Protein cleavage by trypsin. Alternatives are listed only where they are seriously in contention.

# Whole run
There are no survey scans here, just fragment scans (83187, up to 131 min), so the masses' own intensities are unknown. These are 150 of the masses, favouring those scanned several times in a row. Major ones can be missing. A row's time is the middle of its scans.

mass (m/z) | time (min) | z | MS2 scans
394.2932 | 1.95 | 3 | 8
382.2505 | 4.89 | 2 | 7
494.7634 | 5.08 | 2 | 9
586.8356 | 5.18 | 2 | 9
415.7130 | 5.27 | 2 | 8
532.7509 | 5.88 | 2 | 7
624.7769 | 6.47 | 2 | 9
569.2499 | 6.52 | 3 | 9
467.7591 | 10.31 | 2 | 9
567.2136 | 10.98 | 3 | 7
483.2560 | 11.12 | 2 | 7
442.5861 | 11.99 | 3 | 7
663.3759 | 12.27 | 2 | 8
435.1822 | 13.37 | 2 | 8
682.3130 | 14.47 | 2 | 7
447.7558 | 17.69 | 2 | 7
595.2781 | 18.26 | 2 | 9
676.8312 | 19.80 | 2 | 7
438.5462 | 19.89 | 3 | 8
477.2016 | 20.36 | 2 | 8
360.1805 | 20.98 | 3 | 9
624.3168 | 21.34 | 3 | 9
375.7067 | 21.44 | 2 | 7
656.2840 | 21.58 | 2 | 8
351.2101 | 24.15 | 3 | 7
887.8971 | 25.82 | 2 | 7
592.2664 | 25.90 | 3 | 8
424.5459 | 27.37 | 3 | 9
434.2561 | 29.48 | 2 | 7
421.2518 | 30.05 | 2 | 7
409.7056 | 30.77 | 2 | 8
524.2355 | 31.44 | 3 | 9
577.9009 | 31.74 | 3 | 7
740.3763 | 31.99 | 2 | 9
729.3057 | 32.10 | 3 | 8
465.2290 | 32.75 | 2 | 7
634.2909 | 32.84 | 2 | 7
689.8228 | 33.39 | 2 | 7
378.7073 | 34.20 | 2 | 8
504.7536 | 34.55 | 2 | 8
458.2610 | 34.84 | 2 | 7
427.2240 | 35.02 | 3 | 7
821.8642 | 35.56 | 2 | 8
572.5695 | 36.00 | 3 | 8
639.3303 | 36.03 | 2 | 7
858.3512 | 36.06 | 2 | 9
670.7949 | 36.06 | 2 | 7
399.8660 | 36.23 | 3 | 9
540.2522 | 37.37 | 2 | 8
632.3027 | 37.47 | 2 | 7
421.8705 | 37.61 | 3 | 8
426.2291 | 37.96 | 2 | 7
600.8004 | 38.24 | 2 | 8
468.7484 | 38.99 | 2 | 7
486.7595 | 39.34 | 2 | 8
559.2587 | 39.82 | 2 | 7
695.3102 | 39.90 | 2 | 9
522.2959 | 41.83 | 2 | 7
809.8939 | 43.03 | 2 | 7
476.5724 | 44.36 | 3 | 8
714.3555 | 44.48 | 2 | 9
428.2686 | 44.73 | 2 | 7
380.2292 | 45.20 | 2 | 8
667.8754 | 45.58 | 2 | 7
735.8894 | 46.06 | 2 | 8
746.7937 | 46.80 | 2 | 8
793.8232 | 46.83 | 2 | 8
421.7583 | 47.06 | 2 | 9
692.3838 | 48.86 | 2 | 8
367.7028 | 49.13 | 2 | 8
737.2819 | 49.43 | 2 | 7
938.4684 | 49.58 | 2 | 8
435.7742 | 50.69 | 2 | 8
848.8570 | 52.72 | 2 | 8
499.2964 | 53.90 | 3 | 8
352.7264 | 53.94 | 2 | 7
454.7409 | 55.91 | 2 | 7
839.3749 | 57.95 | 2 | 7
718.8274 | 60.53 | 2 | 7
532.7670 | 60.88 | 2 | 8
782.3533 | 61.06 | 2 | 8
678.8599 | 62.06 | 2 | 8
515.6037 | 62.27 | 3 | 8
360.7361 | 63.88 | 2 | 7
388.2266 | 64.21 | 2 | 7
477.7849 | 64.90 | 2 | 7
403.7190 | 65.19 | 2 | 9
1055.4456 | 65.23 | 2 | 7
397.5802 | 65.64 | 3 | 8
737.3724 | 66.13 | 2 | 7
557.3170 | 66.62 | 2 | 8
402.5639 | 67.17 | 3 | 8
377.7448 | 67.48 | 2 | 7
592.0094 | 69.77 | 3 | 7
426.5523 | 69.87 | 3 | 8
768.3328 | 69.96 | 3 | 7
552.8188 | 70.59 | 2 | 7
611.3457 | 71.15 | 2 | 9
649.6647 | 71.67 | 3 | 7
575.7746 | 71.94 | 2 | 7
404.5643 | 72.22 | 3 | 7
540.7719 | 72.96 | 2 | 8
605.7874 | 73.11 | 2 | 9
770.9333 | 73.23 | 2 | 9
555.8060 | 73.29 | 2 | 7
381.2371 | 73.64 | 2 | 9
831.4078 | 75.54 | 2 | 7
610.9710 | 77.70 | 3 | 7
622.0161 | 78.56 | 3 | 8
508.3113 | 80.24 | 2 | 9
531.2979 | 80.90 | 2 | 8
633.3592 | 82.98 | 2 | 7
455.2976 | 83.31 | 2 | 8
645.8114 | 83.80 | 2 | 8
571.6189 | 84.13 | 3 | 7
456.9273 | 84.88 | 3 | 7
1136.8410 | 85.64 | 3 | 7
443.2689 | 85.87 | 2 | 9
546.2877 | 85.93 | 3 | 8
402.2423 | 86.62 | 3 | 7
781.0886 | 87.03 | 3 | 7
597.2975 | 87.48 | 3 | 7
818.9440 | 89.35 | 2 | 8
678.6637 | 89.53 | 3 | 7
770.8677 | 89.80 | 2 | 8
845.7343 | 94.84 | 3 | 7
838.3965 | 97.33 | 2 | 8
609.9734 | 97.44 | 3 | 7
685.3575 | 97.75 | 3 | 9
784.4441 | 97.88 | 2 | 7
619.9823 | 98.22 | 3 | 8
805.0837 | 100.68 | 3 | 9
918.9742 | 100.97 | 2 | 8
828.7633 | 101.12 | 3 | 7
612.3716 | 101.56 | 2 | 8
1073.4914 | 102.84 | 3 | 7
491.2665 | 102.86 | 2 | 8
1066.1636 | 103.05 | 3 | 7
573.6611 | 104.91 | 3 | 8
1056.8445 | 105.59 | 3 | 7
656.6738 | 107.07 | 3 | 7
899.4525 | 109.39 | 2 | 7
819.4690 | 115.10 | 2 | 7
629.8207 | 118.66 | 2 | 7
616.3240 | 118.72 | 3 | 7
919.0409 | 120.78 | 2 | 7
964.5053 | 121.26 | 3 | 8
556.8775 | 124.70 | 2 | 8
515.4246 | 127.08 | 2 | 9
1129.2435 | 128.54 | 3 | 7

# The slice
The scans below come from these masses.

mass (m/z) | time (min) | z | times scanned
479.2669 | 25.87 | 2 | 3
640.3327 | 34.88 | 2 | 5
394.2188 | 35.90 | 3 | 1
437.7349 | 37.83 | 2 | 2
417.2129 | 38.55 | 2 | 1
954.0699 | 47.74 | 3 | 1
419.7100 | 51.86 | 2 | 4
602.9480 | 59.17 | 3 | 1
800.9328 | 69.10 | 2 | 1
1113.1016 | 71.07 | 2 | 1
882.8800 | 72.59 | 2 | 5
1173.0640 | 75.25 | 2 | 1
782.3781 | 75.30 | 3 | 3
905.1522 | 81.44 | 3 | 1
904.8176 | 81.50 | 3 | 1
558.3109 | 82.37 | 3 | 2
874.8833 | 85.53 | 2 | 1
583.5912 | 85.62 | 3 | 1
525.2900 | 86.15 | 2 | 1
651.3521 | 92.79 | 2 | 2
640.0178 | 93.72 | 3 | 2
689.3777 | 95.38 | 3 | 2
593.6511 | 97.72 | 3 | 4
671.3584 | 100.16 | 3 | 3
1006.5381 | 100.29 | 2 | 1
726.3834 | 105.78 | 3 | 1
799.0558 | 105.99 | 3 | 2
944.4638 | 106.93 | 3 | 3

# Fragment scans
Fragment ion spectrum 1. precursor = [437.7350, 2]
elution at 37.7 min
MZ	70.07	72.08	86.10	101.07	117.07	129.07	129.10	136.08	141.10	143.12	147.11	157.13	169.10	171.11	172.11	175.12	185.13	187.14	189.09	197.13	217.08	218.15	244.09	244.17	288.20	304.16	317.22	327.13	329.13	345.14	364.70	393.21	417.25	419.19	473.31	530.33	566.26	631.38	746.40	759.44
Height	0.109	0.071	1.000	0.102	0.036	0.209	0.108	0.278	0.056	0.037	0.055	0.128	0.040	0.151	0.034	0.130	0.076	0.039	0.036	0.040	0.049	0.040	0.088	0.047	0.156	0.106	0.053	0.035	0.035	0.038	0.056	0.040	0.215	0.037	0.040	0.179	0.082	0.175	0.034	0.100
What each peak is: y1 +R = 175.12, y2 +I = 288.20, y3 +E = 417.25, y4 +I = 530.33, y5 +T = 631.38, y6 +D = 746.40, b2 +AG = 129.07, b3 +D = 244.09, b4 +T = 345.14, y6-18^2 = 364.70, y7-18^2 = 393.21, b4-18 = 327.13, a2 = 101.07, internal DT-28 = 189.09, internal DT = 217.08, immonium L/I = 86.10
Possible sequences: {"AGDTIEIR": "firm, 99%"}

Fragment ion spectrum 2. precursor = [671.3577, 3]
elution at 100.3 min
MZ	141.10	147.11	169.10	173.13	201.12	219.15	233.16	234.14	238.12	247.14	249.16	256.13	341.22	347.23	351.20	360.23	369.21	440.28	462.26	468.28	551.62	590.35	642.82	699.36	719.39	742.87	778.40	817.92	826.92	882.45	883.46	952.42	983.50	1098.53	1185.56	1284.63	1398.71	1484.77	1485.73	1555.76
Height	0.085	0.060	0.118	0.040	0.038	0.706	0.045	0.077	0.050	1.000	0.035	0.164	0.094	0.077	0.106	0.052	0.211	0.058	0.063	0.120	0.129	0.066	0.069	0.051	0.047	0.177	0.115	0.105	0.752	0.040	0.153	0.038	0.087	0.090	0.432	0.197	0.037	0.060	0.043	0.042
What each peak is: y1 +K = 147.11, y2 +S = 234.14, y3 +L = 347.23, y4 +D = 462.26, y5 +K = 590.35, y6 +E = 719.39, y7 +Y = 882.45, y8 +T = 983.50, y9 +D = 1098.53, y10 +S = 1185.56, y11 +V = 1284.63, y11^2 = 642.82, y12^2 +L = 699.36, y13 +S = 1484.77, y13^2 = 742.87, y14 +A = 1555.76, y14^2 = 778.40, y15^2 +P = 826.92, y15^3 = 551.62, y16^2 +I = 883.46, b2 +VF = 247.14, b3 +I = 360.23, y15-18^2 = 817.92, a2 = 219.15, internal PA-28 = 141.10, internal PA = 169.10, internal SL-28 = 173.13, internal SL = 201.12, internal PAS-18 = 238.12, internal PAS = 256.13, internal IPAS = 369.21, internal PASLV = 468.28
Possible sequences: {"VFIPASLVSDTYEKDLSK": "firm, 99%"}

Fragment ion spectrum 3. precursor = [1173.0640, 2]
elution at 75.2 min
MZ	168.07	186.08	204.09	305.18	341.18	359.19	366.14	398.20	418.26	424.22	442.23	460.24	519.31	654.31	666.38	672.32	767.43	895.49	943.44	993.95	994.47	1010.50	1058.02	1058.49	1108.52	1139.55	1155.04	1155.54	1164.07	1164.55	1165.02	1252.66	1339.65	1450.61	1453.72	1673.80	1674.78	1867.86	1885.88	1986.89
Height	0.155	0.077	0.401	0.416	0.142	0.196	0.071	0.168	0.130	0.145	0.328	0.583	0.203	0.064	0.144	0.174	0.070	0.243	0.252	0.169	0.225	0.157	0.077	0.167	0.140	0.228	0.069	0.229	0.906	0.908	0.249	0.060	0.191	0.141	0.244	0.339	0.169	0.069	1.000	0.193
What each peak is: y3 +SAK = 305.18, y4 +I = 418.26, y5 +T = 519.31, y6 +F = 666.38, y7 +T = 767.43, y8 +Q = 895.49, y9 +D = 1010.50, y10 +E = 1139.55, y11 +I = 1252.66, y12 +S = 1339.65, y13 +N = 1453.72, y15 +GY = 1673.80, y17 +PD = 1885.88, y17^2 = 943.44, y18 +T = 1986.89, y18^2 = 993.95, y19^2 +K = 1058.02, y20^2 +T = 1108.52, b3 +ETK = 359.19, b4 +T = 460.24, b6 +PD = 672.32, b13 = 1450.61, y17-18 = 1867.86, b3-18 = 341.18, b4-18 = 442.23, b6-18 = 654.31, prec-18^2 = 1164.07, prec-17^2 = 1164.55
Possible sequences: {"ETKTPDGYNSIEDQTFTISAK": "firm, 99%"}

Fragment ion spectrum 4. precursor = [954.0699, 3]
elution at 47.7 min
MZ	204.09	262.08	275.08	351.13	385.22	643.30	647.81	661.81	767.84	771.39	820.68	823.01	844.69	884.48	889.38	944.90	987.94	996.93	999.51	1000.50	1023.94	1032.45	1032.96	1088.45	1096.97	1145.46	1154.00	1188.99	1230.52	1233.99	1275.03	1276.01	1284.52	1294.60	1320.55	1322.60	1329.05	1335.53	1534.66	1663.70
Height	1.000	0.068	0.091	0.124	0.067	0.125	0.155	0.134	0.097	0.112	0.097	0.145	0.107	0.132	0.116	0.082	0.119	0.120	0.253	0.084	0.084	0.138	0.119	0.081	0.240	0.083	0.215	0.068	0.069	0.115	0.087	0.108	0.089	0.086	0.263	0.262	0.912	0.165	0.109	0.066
What each peak is: b3 +IRD = 385.22, b5 +EE = 643.30, b6 +K = 771.39, b7 +I = 884.48, b8 +D = 999.51, b10 +C(cam)Y = 1322.60, b10^2 = 661.81, b12 +PD = 1534.66, b12^2 = 767.84, b13 +E = 1663.70, b14^2 +N = 889.38, a10 = 1294.60
Possible sequences: {"IRDEEKIDC(cam)YPDENGDSAEN(deam)C(cam)TAR as its M+2 isotope": "tentative, 45%", "IRDEEKIDC(cam)YPDENGDSAENC(cam)TAR as its M+3 isotope": "speculative, 30%", "IRDEEKIDC(cam)YPDEN(deam)GDSAENC(cam)TAR as its M+2 isotope": "speculative, 15%"}
A deamidated peptide is hard to tell from a heavier isotope of the unmodified one.

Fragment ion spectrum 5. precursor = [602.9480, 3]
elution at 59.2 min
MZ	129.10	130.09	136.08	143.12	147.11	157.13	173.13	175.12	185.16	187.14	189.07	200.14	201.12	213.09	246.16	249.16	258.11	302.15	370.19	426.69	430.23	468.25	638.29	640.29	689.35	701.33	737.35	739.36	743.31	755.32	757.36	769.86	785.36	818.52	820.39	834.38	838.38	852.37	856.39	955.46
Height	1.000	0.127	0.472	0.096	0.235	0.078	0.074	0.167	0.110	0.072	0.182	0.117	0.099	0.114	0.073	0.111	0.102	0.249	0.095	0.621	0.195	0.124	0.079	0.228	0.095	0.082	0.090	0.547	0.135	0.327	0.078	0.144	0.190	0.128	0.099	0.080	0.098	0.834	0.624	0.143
What each peak is: y1 +K = 147.11, y4 +GTY = 468.25, y6 +GD = 640.29, y7 +D = 755.32, y8 +P = 852.37, y8^2 = 426.69, b6 = 638.29, b7 +F = 785.36, b8 +A = 856.39, b9 +V = 955.46, y1-18 = 129.10, y1-17 = 130.09, b8-18 = 838.38, a2 = 143.12, a7 = 757.36, internal PD = 213.09, immonium Y = 136.08
Possible sequences: {"GINHDTFAVPDGDGTYK": "firm, 99%"}

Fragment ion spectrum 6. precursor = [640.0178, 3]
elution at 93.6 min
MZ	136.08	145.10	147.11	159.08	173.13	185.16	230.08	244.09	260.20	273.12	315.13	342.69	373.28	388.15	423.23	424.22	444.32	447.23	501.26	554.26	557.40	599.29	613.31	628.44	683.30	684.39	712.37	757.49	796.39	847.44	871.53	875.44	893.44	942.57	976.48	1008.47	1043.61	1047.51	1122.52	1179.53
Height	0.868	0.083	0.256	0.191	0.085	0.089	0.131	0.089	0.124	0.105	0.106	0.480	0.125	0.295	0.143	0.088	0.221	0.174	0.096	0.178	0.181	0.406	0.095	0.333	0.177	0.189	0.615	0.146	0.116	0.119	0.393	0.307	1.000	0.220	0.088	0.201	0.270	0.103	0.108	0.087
What each peak is: y1 +K = 147.11, y2 +L = 260.20, y3 +L = 373.28, y4 +A = 444.32, y5 +I = 557.40, y6 +A = 628.44, y7 +E = 757.49, y8 +N = 871.53, y9 +A = 942.57, y10 +T = 1043.61, b5 = 599.29, b6 +L = 712.37, b7 +Y = 875.44, b8 +T = 976.48, b9 +A = 1047.51, a7 = 847.44, internal NE = 244.09, internal ANE = 315.13, immonium Y = 136.08
Possible sequences: {"VDRNNLYTANEAIALLK": "firm, 99%"}

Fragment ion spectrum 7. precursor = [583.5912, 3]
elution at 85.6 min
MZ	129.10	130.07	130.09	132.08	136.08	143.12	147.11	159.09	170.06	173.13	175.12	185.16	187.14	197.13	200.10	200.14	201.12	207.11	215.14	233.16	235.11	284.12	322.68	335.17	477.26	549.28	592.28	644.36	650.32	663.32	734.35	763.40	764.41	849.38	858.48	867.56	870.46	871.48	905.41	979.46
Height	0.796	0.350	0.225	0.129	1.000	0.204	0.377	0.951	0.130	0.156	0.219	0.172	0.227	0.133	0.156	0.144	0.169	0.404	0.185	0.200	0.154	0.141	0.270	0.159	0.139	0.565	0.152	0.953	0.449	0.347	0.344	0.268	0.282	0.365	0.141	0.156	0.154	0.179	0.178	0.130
What each peak is: y1 +K = 147.11, y3 +GM = 335.17, y5 +QE = 592.28, y7 +AA = 734.35, y8 +D = 849.38, b2 +SF = 235.11, y1-18 = 129.10, y1-17 = 130.09, a2 = 207.11, immonium Y = 136.08, immonium W = 159.09
Possible sequences: {"SFQSTYWDAAQEGMK": "firm, 99%"}

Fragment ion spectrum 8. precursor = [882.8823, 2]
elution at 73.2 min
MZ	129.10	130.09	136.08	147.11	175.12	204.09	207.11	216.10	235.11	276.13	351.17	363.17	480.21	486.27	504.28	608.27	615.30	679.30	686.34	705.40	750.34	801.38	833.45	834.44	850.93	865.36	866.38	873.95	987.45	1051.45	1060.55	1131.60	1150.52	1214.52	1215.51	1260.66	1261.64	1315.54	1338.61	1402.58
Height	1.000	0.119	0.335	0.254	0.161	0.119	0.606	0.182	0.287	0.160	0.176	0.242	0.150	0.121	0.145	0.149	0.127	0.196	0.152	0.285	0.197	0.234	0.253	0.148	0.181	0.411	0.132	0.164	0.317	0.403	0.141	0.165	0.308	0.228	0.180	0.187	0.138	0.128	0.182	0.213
Against scan 7, this peptide measures about 16.00 Da heavier. Shared peaks include that scan's b2 and y1. Moved by the same mass: scan 7's y3 to 351.17, y5 to 608.27, y7 to 750.34, y8 to 865.36.
What each peak is: y1 +K = 147.11, y3 +GM(ox) = 351.17, y4 +E = 480.21, y5 +Q = 608.27, y6 +A = 679.30, y7 +A = 750.34, y8 +D = 865.36, y9 +W = 1051.45, y10 +Y = 1214.52, y11 +T = 1315.54, y12 +S = 1402.58, b2 +SF = 235.11, b3 +Q = 363.17, y1-18 = 129.10, y1-17 = 130.09, y2-18 = 276.13, y6-64 = 615.30, y7-64 = 686.34, y9-64 = 987.45, a2 = 207.11, internal QS = 216.10, immonium Y = 136.08
Possible sequences: {"SFQSTYWDAAQEGM(ox)K": "firm, 99%"}

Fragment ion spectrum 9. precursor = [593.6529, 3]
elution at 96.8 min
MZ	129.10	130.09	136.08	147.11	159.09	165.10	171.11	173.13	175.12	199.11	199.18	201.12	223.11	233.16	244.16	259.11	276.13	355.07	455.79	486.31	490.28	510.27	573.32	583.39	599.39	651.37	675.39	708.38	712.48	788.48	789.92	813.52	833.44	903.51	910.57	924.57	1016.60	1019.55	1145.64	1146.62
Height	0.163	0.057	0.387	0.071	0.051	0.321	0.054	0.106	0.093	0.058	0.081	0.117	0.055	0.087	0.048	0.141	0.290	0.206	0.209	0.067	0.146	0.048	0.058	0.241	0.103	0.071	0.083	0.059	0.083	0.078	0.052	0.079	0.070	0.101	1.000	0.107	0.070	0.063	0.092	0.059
What each peak is: y1 +R = 175.12, y4 +PFA = 490.28, y6 +GK = 675.39, y7 +L = 788.48, y8 +D = 903.51, y9 +I = 1016.60, y10 +E = 1145.64, y10^2 = 573.32, y12^2 +GV = 651.37, y13^2 +N = 708.38, y14^2 +Y = 789.92, y15^2 +S = 833.44, b2 +IS = 201.12, a2 = 173.13, immonium Y = 136.08
Possible sequences: {"ISYNGVEIDLGKPFAR": "firm, 99%"}

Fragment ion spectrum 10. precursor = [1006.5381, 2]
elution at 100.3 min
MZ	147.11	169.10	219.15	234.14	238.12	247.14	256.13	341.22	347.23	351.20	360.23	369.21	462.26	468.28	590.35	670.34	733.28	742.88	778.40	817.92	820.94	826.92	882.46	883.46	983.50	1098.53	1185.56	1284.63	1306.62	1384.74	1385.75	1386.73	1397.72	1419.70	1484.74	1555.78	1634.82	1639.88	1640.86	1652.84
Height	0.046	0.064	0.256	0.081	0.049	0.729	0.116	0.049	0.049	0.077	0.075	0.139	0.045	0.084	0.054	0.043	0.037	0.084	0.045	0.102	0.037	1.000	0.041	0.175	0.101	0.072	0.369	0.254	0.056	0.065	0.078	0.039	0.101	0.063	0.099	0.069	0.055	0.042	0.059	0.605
Same neutral mass as scan 2, in a different charge state and at about the same time. The peaks in common include that scan's y10, y11, y13, y13^2, y14, y14^2, y15^2 and y16^2.
What each peak is: y1 +K = 147.11, y2 +S = 234.14, y3 +L = 347.23, y4 +D = 462.26, y5 +K = 590.35, y7 +YE = 882.46, y8 +T = 983.50, y9 +D = 1098.53, y10 +S = 1185.56, y11 +V = 1284.63, y12 +L = 1397.72, y13 +S = 1484.74, y13^2 = 742.88, y14 +A = 1555.78, y14^2 = 778.40, y15 +P = 1652.84, y15^2 = 826.92, y16^2 +I = 883.46, b2 +VF = 247.14, b3 +I = 360.23, y15-18 = 1634.82, y15-18^2 = 817.92, a2 = 219.15, internal PA = 169.10, internal PAS-18 = 238.12, internal PAS = 256.13, internal IPAS = 369.21, internal PASLV = 468.28
Possible sequences: {"VFIPASLVSDTYEKDLSK": "firm, 99%"}

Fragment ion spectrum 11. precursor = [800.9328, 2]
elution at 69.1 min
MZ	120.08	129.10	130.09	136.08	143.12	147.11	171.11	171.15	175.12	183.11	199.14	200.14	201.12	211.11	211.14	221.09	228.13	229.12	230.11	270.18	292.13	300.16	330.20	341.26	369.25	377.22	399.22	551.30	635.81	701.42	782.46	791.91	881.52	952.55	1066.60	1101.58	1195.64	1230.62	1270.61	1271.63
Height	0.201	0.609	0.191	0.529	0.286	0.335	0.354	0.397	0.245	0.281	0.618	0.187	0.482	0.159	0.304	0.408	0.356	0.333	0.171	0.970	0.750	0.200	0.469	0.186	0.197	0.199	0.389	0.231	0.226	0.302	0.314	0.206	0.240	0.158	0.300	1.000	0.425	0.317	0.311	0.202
What each peak is: y1 +K = 147.11, y7 = 782.46, y8 +V = 881.52, y10 +NA = 1066.60, y11 +E = 1195.64, b2 +YG = 221.09, b3 +A = 292.13, y1-18 = 129.10, y1-17 = 130.09, prec-17^2 = 791.91, immonium Y = 136.08
Possible sequences: {"YGAIENAVTHNGLLK as its M+1 isotope": "firm, 99%"}

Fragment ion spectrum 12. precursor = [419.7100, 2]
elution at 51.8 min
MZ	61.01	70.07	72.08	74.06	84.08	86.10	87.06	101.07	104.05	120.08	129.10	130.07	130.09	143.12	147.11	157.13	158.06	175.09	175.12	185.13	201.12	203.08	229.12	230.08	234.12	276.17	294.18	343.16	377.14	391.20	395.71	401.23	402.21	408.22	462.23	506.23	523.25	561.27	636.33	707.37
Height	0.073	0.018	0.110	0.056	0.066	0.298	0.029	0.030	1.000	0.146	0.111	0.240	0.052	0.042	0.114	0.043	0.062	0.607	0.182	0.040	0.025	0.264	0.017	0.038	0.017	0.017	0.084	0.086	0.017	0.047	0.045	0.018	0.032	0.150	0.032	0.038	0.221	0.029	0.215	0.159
What each peak is: y1 +K = 147.11, y2 +F = 294.18, y3 +N = 408.22, y4 +D = 523.25, y5 +I = 636.33, y6 +A = 707.37, b2 +MA = 203.08, y1-18 = 129.10, y1-17 = 130.09, y2-18 = 276.17, y3-17 = 391.20, y4-17 = 506.23, a2 = 175.09, internal AI-28 = 157.13, internal AI = 185.13, internal ID-28 = 201.12, internal ID = 229.12, internal DN = 230.08, internal IDN = 343.16, internal DNF = 377.14, immonium K-17 = 84.08, immonium L/I = 86.10, immonium N = 87.06, immonium M = 104.05, immonium F = 120.08
Possible sequences: {"MAIDNFK": "firm, 99%"}

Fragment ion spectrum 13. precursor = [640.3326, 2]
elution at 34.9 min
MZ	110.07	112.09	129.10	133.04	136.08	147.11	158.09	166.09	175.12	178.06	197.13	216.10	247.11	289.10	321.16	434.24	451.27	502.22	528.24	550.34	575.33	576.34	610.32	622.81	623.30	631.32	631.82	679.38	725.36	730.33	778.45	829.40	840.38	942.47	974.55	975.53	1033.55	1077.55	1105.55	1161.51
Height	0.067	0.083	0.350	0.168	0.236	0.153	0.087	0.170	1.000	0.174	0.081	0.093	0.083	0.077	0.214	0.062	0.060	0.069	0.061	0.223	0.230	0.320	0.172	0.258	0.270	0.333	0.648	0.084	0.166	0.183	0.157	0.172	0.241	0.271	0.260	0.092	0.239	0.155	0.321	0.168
What each peak is: y1 +R = 175.12, y3 +LY = 451.27, y4 +V = 550.34, y5 +E = 679.38, y6 +V = 778.45, b2 +C(cam)Q = 289.10, b4 +GR = 502.22, b6 +VE = 730.33, b7 +V = 829.40, b8 +L = 942.47, b9 +Y = 1105.55, y1-17 = 158.09, y2-17 = 321.16, y3-17 = 434.24, y8-17 = 974.55, a1 = 133.04, a9 = 1077.55, prec-18^2 = 631.32, prec-17^2 = 631.82, immonium R-17 = 112.09, immonium Y = 136.08
Possible sequences: {"C(cam)QGRVEVLYR": "firm, 99%"}

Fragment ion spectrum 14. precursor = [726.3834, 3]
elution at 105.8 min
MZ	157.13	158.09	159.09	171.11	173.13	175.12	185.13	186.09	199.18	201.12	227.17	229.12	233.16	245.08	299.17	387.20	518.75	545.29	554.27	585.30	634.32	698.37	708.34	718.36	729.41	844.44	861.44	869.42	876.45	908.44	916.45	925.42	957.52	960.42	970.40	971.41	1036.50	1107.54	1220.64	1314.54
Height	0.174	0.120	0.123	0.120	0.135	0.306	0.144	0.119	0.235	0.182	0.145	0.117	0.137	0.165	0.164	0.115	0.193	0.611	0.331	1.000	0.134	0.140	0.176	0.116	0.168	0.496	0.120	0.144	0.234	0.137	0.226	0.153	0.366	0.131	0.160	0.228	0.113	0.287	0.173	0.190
What each peak is: y5 = 545.29, y7 +AI = 729.41, y8 +D = 844.44, y9 +I = 957.52, b7 = 908.44, b8 +Q = 1036.50, b8^2 = 518.75, b9 +A = 1107.54, b9^2 = 554.27
Possible sequences: {"LYRPFC(cam)AQALIDAIPDSVK": "good, 90%"}

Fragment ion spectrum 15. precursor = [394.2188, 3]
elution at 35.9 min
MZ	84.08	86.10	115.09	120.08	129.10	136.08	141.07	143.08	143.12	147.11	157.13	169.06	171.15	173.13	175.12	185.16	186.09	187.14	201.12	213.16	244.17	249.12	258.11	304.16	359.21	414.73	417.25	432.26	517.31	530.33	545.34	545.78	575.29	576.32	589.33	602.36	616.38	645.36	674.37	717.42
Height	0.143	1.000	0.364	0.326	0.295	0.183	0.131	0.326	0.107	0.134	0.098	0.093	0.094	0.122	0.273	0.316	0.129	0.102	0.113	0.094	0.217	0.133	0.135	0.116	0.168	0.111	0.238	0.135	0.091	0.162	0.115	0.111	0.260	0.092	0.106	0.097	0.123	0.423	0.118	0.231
What each peak is: y1 +K = 147.11, y3 +RE = 432.26, y5 +LA = 616.38, y6 +T = 717.42, y6^2 = 359.21, y1-18 = 129.10, y7-18^2 = 414.73, immonium K-17 = 84.08, immonium L/I = 86.10, immonium Y = 136.08
Possible sequences: {"AYVETLAREK as its M+1 isotope": "fair, 65%"}

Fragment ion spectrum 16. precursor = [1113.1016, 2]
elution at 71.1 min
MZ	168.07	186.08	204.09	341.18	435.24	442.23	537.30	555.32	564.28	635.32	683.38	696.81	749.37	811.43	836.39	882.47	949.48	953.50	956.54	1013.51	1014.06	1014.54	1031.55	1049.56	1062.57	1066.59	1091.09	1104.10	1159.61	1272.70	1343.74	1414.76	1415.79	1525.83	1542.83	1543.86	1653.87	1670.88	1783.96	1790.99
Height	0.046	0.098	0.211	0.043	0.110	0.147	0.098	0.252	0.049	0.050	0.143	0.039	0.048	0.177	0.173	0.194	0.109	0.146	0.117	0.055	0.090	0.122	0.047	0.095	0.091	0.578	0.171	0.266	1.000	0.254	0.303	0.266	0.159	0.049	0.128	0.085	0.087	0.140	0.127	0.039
What each peak is: y3 +C(cam)KK = 435.24, y4 +E = 564.28, y5 +A = 635.32, y6 +N = 749.37, y7 +S = 836.39, y8 +L = 949.48, y9 +L = 1062.57, y10 +P = 1159.61, y11 +L = 1272.70, y12 +A = 1343.74, y13 +A = 1414.76, y14 +Q = 1542.83, y15 +Q = 1670.88, y16 +L = 1783.96, y17^2 +K = 956.54, y18^2 +D = 1014.06, b4 = 442.23, b5 +L = 555.32, b6 +Q = 683.38, b7 +Q = 811.43, b8 +A = 882.47, b9 +A = 953.50, b10 +L = 1066.59, b17 = 1790.99, y14-17 = 1525.83, y15-17 = 1653.87, b5-18 = 537.30, b10-17 = 1049.56, b19-17^2 = 1031.55, prec-18^2 = 1104.10, internal PDK = 341.18
Possible sequences: {"TPDKLQQAALPLLSNAEC(cam)KK": "firm, 99%"}

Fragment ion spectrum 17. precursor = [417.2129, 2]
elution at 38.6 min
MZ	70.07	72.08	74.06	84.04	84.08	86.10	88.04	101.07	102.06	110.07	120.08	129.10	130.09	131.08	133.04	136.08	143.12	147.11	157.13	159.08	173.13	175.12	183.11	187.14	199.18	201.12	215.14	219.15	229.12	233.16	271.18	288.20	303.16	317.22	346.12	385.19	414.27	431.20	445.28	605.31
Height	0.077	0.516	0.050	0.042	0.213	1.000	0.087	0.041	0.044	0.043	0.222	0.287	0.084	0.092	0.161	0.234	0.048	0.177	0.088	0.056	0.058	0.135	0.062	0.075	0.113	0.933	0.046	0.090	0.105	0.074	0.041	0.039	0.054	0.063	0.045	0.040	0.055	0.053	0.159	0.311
What each peak is: y1 +K = 147.11, y3 +GL = 317.22, y5 +GA = 445.28, y6 +C(cam) = 605.31, y6^2 = 303.16, b2 +DL = 229.12, y1-18 = 129.10, y1-17 = 130.09, a1 = 88.04, a2 = 201.12, internal C(cam)GAG = 346.12, immonium K-17 = 84.08, immonium L/I = 86.10, immonium C(cam) = 133.04
Possible sequences: {"DLC(cam)GAGLK": "firm, 98%"}

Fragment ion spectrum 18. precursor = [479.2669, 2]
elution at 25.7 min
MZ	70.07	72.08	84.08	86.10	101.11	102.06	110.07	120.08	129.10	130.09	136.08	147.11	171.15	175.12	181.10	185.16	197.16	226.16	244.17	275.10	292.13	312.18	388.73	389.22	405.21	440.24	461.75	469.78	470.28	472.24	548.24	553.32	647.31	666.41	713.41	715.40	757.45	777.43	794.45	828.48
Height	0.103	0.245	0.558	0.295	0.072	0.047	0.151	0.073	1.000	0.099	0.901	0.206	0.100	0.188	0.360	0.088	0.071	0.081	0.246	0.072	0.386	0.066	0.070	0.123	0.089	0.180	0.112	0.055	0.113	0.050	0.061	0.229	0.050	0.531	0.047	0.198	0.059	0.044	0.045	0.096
What each peak is: y1 +R = 175.12, y2 +H = 312.18, y3 +Q = 440.24, y4 +I = 553.32, y5 +L = 666.41, b2 +YQ = 292.13, b3 +L = 405.21, y6-17 = 777.43, y6-17^2 = 389.22, b2-17 = 275.10, immonium L/I = 86.10, immonium H = 110.07, immonium Y = 136.08
Possible sequences: {"YQLIQHR": "firm, 99%"}

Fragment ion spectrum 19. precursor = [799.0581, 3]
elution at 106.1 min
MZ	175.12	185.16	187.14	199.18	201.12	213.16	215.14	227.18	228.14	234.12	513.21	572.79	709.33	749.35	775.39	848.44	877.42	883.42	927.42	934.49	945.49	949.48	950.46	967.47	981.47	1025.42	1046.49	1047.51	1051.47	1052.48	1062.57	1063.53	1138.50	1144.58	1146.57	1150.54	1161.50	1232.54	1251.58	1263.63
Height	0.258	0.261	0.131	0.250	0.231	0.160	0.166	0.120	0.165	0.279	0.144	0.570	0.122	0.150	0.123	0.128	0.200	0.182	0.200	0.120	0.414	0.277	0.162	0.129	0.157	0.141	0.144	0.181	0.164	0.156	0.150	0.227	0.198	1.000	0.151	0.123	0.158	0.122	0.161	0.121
What each peak is: y1 +R = 175.12, y7 = 877.42, y9 +GL = 1047.51, y10 +P = 1144.58, y10^2 = 572.79, b8 = 1025.42, b8^2 = 513.21, b9 +L = 1138.50, b10 +L = 1251.58
Possible sequences: {"KNEM(ox)MNNFLLPGLQDLC(cam)VSR": "tentative, 50%", "KNEMM(ox)NNFLLPGLQDLC(cam)VSR": "tentative, 40%"}
Same sequence; the site is what is uncertain.

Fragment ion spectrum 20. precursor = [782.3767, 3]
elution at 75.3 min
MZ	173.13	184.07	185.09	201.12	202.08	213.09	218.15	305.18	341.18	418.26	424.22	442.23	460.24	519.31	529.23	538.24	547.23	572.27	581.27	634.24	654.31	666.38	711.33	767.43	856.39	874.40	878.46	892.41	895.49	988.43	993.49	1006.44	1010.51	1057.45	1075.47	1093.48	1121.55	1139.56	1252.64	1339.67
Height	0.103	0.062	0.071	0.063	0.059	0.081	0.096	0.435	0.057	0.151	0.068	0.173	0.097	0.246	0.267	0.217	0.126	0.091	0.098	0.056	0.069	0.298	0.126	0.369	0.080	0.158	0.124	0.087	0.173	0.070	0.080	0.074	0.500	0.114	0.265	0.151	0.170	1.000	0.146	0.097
Same neutral mass as scan 3, in a different charge state and at about the same time. The peaks in common include scan 3's y5, y6, y7, y8, y9, y10, y11 and y12.
What each peak is: y2 +AK = 218.15, y3 +S = 305.18, y4 +I = 418.26, y5 +T = 519.31, y6 +F = 666.38, y7 +T = 767.43, y8 +Q = 895.49, y9 +D = 1010.51, y10 +E = 1139.56, y11 +I = 1252.64, y12 +S = 1339.67, b4 = 460.24, b8 = 892.41, b9 +N = 1006.44, b10 +S = 1093.48, y2-17 = 201.12, y8-17 = 878.46, y9-17 = 993.49, y10-18 = 1121.55, b2-18 = 213.09, b3-18 = 341.18, b4-18 = 442.23, b6-18 = 654.31, b7-18 = 711.33, b8-18 = 874.40, b9-18 = 988.43, b10-18 = 1075.47, b10-18^2 = 538.24, internal NS-18 = 184.07, internal NS = 202.08, internal PDGYNS = 634.24
Possible sequences: {"ETKTPDGYNSIEDQTFTISAK": "firm, 99%"}

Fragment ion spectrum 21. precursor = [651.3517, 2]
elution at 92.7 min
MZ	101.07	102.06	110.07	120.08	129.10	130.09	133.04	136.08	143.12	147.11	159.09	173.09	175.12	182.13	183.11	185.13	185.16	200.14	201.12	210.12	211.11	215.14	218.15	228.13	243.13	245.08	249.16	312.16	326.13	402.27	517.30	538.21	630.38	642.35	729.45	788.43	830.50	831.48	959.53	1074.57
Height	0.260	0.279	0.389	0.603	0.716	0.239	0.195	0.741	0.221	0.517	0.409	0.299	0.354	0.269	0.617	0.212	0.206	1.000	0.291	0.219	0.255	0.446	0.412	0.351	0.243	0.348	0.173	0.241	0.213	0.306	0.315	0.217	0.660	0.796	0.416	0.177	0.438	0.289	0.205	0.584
What each peak is: y1 +K = 147.11, y2 +A = 218.15, y4 +AL = 402.27, y5 +D = 517.30, y6 +L = 630.38, y7 +V = 729.45, y8 +T = 830.50, y10 +DE = 1074.57, b2 +QV = 228.13, y1-18 = 129.10, y1-17 = 130.09, y2-17 = 201.12, b2-18 = 210.12, b2-17 = 211.11, b3-17 = 326.13, a1 = 101.07, a2 = 200.14, prec-18^2 = 642.35, internal AL = 185.13, internal DE = 245.08, immonium E = 102.06
Possible sequences: {"QVDETVLDALAK": "firm, 99%"}

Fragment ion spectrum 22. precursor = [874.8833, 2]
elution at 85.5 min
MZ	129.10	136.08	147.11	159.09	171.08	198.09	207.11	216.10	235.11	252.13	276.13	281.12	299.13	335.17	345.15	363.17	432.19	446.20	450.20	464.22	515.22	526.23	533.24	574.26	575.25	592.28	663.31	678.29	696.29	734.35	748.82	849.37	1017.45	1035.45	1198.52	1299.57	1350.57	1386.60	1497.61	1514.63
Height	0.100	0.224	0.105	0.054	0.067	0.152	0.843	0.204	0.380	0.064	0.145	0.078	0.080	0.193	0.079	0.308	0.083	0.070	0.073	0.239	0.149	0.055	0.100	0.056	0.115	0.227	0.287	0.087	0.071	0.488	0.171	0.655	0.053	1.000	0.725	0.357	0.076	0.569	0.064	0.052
Same neutral mass as scan 7, at another charge and at about the same time. Shared peaks include scan 7's b2, y1, y3, y5, y7 and y8.
What each peak is: y1 +K = 147.11, y3 +GM = 335.17, y4 +E = 464.22, y5 +Q = 592.28, y6 +A = 663.31, y7 +A = 734.35, y8 +D = 849.37, y9 +W = 1035.45, y10 +Y = 1198.52, y11 +T = 1299.57, y12 +S = 1386.60, b2 +SF = 235.11, b3 +Q = 363.17, b4 +S = 450.20, y1-18 = 129.10, y4-18 = 446.20, y5-18 = 574.26, y5-17 = 575.25, y9-18 = 1017.45, y13-18^2 = 748.82, b3-18 = 345.15, b4-18 = 432.19, b5-18 = 533.24, b6-18 = 696.29, a2 = 207.11, internal QS-18 = 198.09, internal QS = 216.10, internal FQ = 276.13, immonium Y = 136.08, immonium W = 159.09
Possible sequences: {"SFQSTYWDAAQEGMK": "firm, 99%"}

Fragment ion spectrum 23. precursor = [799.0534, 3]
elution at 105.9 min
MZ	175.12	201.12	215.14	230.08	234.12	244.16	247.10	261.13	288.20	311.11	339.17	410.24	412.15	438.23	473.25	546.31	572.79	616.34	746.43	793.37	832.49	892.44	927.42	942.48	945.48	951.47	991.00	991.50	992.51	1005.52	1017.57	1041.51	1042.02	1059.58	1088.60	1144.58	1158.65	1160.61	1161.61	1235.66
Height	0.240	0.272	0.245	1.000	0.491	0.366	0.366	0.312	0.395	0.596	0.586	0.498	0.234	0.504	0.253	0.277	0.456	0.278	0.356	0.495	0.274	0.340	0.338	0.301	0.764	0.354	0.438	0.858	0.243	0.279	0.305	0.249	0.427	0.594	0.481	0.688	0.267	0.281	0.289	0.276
What each peak is: y1 +R = 175.12, y4^2 +C(cam)VS = 261.13, y10 = 1144.58, y10^2 = 572.79, prec-17^3 = 793.37
Possible sequences: {"KNEM(ox)MNNFLLPGLQDLC(cam)VSR": "speculative, 30%", "KNEMM(ox)NNFLLPGLQDLC(cam)VSR": "speculative, 30%"}
Same sequence; the site is what is uncertain.

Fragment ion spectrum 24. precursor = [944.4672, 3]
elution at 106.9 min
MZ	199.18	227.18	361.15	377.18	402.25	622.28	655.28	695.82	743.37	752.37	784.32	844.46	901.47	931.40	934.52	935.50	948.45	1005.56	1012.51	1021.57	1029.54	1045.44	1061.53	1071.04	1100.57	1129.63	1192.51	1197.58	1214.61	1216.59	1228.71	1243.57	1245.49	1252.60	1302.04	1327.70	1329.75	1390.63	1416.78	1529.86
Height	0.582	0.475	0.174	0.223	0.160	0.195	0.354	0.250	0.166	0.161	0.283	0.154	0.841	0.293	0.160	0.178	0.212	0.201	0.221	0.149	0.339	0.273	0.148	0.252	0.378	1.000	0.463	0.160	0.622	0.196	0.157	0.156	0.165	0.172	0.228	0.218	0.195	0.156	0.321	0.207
What each peak is: y4 = 402.25, y8 = 844.46, y9 +G = 901.47, y10 +Q = 1029.54, y11 +A = 1100.57, y12 +N = 1214.61, y13 +I = 1327.70, b12 = 1243.57, b12^2 = 622.28, b13 +F = 1390.63, b13^2 = 695.82, b14^2 +L = 752.37, y10-17 = 1012.51, y12-17 = 1197.58, b14-18^2 = 743.37
Possible sequences: {"DPATGENKLMGEFLINAQGEDVVAGVR as its M+1 isotope": "good, 90%"}

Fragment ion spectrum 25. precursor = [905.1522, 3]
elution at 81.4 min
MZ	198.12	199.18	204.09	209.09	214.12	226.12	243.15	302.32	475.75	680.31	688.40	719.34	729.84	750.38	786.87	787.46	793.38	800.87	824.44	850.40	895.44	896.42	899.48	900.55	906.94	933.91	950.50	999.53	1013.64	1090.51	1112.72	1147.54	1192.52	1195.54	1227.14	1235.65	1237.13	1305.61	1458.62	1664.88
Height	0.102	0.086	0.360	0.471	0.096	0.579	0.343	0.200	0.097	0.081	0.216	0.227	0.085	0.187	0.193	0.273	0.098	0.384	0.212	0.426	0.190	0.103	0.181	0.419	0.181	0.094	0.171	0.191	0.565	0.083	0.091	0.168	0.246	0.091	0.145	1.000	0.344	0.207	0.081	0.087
What each peak is: y6 = 688.40, y7 +V = 787.46, y8 +I = 900.55, y9 +I = 1013.64, y10 +V = 1112.72, y22^2 = 1235.65, b2 +NK = 243.15, b8 = 950.50, b8^2 = 475.75, b13^2 = 719.34, b14^2 +Y = 800.87, b15^2 +V = 850.40, b16^2 +I = 906.94, b22^2 = 1227.14, b2-17 = 226.12, b10-17 = 1147.54, b12-17 = 1305.61, internal VN = 214.12
Possible sequences: {"NKPQFTPHVDTGDYVIIVNADKIK as its M+1 isotope": "good, 90%"}

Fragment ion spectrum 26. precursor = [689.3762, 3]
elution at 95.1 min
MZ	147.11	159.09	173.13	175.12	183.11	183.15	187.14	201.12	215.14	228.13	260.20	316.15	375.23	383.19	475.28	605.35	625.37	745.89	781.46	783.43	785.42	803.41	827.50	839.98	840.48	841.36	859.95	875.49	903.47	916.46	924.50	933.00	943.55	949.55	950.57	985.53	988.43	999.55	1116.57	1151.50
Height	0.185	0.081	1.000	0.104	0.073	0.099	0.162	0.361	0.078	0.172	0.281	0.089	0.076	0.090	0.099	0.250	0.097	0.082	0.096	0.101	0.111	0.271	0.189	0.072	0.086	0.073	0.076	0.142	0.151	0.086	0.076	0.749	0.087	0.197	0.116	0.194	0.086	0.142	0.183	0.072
What each peak is: y1 +K = 147.11, y2 +I = 260.20, y3 +D = 375.23, y5 +HI = 625.37, y7 +GV = 781.46, y9 +PA = 949.55, y9^2 = 475.28, y14^2 = 783.43, y15^2 +L = 839.98, y16^2 +A = 875.49, y17^2 +D = 933.00, b2 +TV = 201.12, b3 +D = 316.15, b9 = 985.53, b10 +M = 1116.57, b17^2 = 903.47, y17-17^2 = 924.50, b2-18 = 183.11, a2 = 173.13, internal AGV = 228.13, y15^2 M+1 = 840.48
Possible sequences: {"TVDALSRLEMPAGVHIDIK as its M+1 isotope": "firm, 99%"}

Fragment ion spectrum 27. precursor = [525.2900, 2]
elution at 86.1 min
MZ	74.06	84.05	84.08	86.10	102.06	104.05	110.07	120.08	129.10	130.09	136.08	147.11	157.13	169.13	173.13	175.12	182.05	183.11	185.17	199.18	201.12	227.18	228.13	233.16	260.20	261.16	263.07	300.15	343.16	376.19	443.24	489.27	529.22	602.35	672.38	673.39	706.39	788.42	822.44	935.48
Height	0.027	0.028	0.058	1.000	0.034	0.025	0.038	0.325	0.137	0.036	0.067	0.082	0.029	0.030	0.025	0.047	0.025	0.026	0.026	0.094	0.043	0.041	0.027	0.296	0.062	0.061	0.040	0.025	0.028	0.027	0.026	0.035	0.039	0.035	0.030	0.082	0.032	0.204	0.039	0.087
What each peak is: no ion series assigned
Possible sequences: none found

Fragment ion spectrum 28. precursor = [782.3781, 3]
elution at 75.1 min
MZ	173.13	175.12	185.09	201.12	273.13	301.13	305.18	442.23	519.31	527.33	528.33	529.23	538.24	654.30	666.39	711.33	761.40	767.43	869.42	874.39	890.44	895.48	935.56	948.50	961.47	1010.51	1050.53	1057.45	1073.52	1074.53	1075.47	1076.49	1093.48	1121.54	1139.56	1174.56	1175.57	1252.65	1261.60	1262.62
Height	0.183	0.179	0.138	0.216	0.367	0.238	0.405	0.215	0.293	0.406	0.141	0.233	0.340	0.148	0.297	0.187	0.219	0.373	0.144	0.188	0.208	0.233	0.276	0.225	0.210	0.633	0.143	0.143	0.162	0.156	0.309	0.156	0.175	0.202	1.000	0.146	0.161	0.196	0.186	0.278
The same neutral mass as scan 3, in a different charge state and at about the same time. Recurring here: that scan's y3, y5, y6, y7, y8, y9, y10 and y11.
What each peak is: y3 +SAK = 305.18, y5 +TI = 519.31, y6 +F = 666.39, y7 +T = 767.43, y8 +Q = 895.48, y9 +D = 1010.51, y10 +E = 1139.56, y11 +I = 1252.65, b10 = 1093.48, y2-17 = 201.12, y10-18 = 1121.54, b4-18 = 442.23, b6-18 = 654.30, b7-18 = 711.33, b8-18 = 874.39, b10-18 = 1075.47, b10-18^2 = 538.24
Possible sequences: {"ETKTPDGYNSIEDQTFTISAK": "good, 90%"}

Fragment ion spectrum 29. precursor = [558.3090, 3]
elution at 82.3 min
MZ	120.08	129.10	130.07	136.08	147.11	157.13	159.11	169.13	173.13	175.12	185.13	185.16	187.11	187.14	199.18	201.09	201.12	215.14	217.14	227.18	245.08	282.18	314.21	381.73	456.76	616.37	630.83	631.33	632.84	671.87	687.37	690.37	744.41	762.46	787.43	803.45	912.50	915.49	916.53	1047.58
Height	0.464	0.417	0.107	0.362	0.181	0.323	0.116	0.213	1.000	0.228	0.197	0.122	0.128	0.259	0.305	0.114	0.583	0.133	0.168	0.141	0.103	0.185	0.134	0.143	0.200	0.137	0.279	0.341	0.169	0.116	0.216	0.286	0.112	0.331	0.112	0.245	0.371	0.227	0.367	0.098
What each peak is: y1 +R = 175.12, y5 = 616.37, y11^2 = 630.83, y12^2 +L = 687.37, y14^2 +SL = 787.43, b2 +VS = 187.11, b3-18 = 282.18, a2 = 159.11, y11^2 M+1 = 631.33
Possible sequences: {"VSLLSADEEIELAKR": "good, 90%"}

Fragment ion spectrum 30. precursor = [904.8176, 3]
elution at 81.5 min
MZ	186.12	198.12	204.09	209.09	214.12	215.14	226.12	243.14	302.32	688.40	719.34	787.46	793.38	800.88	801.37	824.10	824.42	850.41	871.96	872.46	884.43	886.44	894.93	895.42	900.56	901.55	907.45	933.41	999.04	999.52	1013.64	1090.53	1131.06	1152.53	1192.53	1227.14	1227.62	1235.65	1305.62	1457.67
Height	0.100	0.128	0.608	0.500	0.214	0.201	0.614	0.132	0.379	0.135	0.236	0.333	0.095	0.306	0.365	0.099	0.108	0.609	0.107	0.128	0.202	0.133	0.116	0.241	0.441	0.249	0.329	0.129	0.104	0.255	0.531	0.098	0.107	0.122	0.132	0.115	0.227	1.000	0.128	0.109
What each peak is: y6 = 688.40, y7 +V = 787.46, y8 +I = 900.56, y9 +I = 1013.64, y18^2 = 999.04, y22^2 = 1235.65, y22^3 = 824.10, b2 +NK = 243.14, b13^2 = 719.34, b14^2 +Y = 800.88, b15^2 +V = 850.41, b22^2 = 1227.14, b2-17 = 226.12, b12-17 = 1305.62, internal VN-28 = 186.12, internal VN = 214.12
Possible sequences: {"NKPQFTPHVDTGDYVIIVNADKIK": "good, 90%"}

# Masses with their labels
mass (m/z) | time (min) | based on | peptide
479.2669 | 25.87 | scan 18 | YQLIQHR
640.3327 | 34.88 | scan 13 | C(cam)QGRVEVLYR
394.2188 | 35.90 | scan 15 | AYVETLAREK as its M+1 isotope (uncertain)
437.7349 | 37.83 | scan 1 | AGDTIEIR
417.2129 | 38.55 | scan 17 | DLC(cam)GAGLK
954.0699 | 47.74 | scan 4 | IRDEEKIDC(cam)YPDENGDSAEN(deam)C(cam)TAR as its M+2 isotope (uncertain)
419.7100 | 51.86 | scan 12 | MAIDNFK
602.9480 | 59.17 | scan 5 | GINHDTFAVPDGDGTYK
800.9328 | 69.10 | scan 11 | YGAIENAVTHNGLLK as its M+1 isotope
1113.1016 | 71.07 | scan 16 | TPDKLQQAALPLLSNAEC(cam)KK
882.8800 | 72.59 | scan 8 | SFQSTYWDAAQEGM(ox)K
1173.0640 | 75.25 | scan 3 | ETKTPDGYNSIEDQTFTISAK
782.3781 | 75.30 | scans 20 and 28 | ETKTPDGYNSIEDQTFTISAK
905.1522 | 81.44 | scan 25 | NKPQFTPHVDTGDYVIIVNADKIK as its M+1 isotope
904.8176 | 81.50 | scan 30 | NKPQFTPHVDTGDYVIIVNADKIK
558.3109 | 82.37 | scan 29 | VSLLSADEEIELAKR
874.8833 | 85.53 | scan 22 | SFQSTYWDAAQEGMK
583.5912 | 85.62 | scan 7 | SFQSTYWDAAQEGMK
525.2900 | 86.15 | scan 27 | no label
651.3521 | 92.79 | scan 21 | QVDETVLDALAK
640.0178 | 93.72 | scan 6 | VDRNNLYTANEAIALLK
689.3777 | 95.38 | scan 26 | TVDALSRLEMPAGVHIDIK as its M+1 isotope
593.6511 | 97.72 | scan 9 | ISYNGVEIDLGKPFAR
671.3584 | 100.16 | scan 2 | VFIPASLVSDTYEKDLSK
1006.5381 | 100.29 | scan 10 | VFIPASLVSDTYEKDLSK
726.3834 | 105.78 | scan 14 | LYRPFC(cam)AQALIDAIPDSVK
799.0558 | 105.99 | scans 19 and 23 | KNEM(ox)MNNFLLPGLQDLC(cam)VSR (site uncertain)
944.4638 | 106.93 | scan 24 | DPATGENKLMGEFLINAQGEDVVAGVR as its M+1 isotope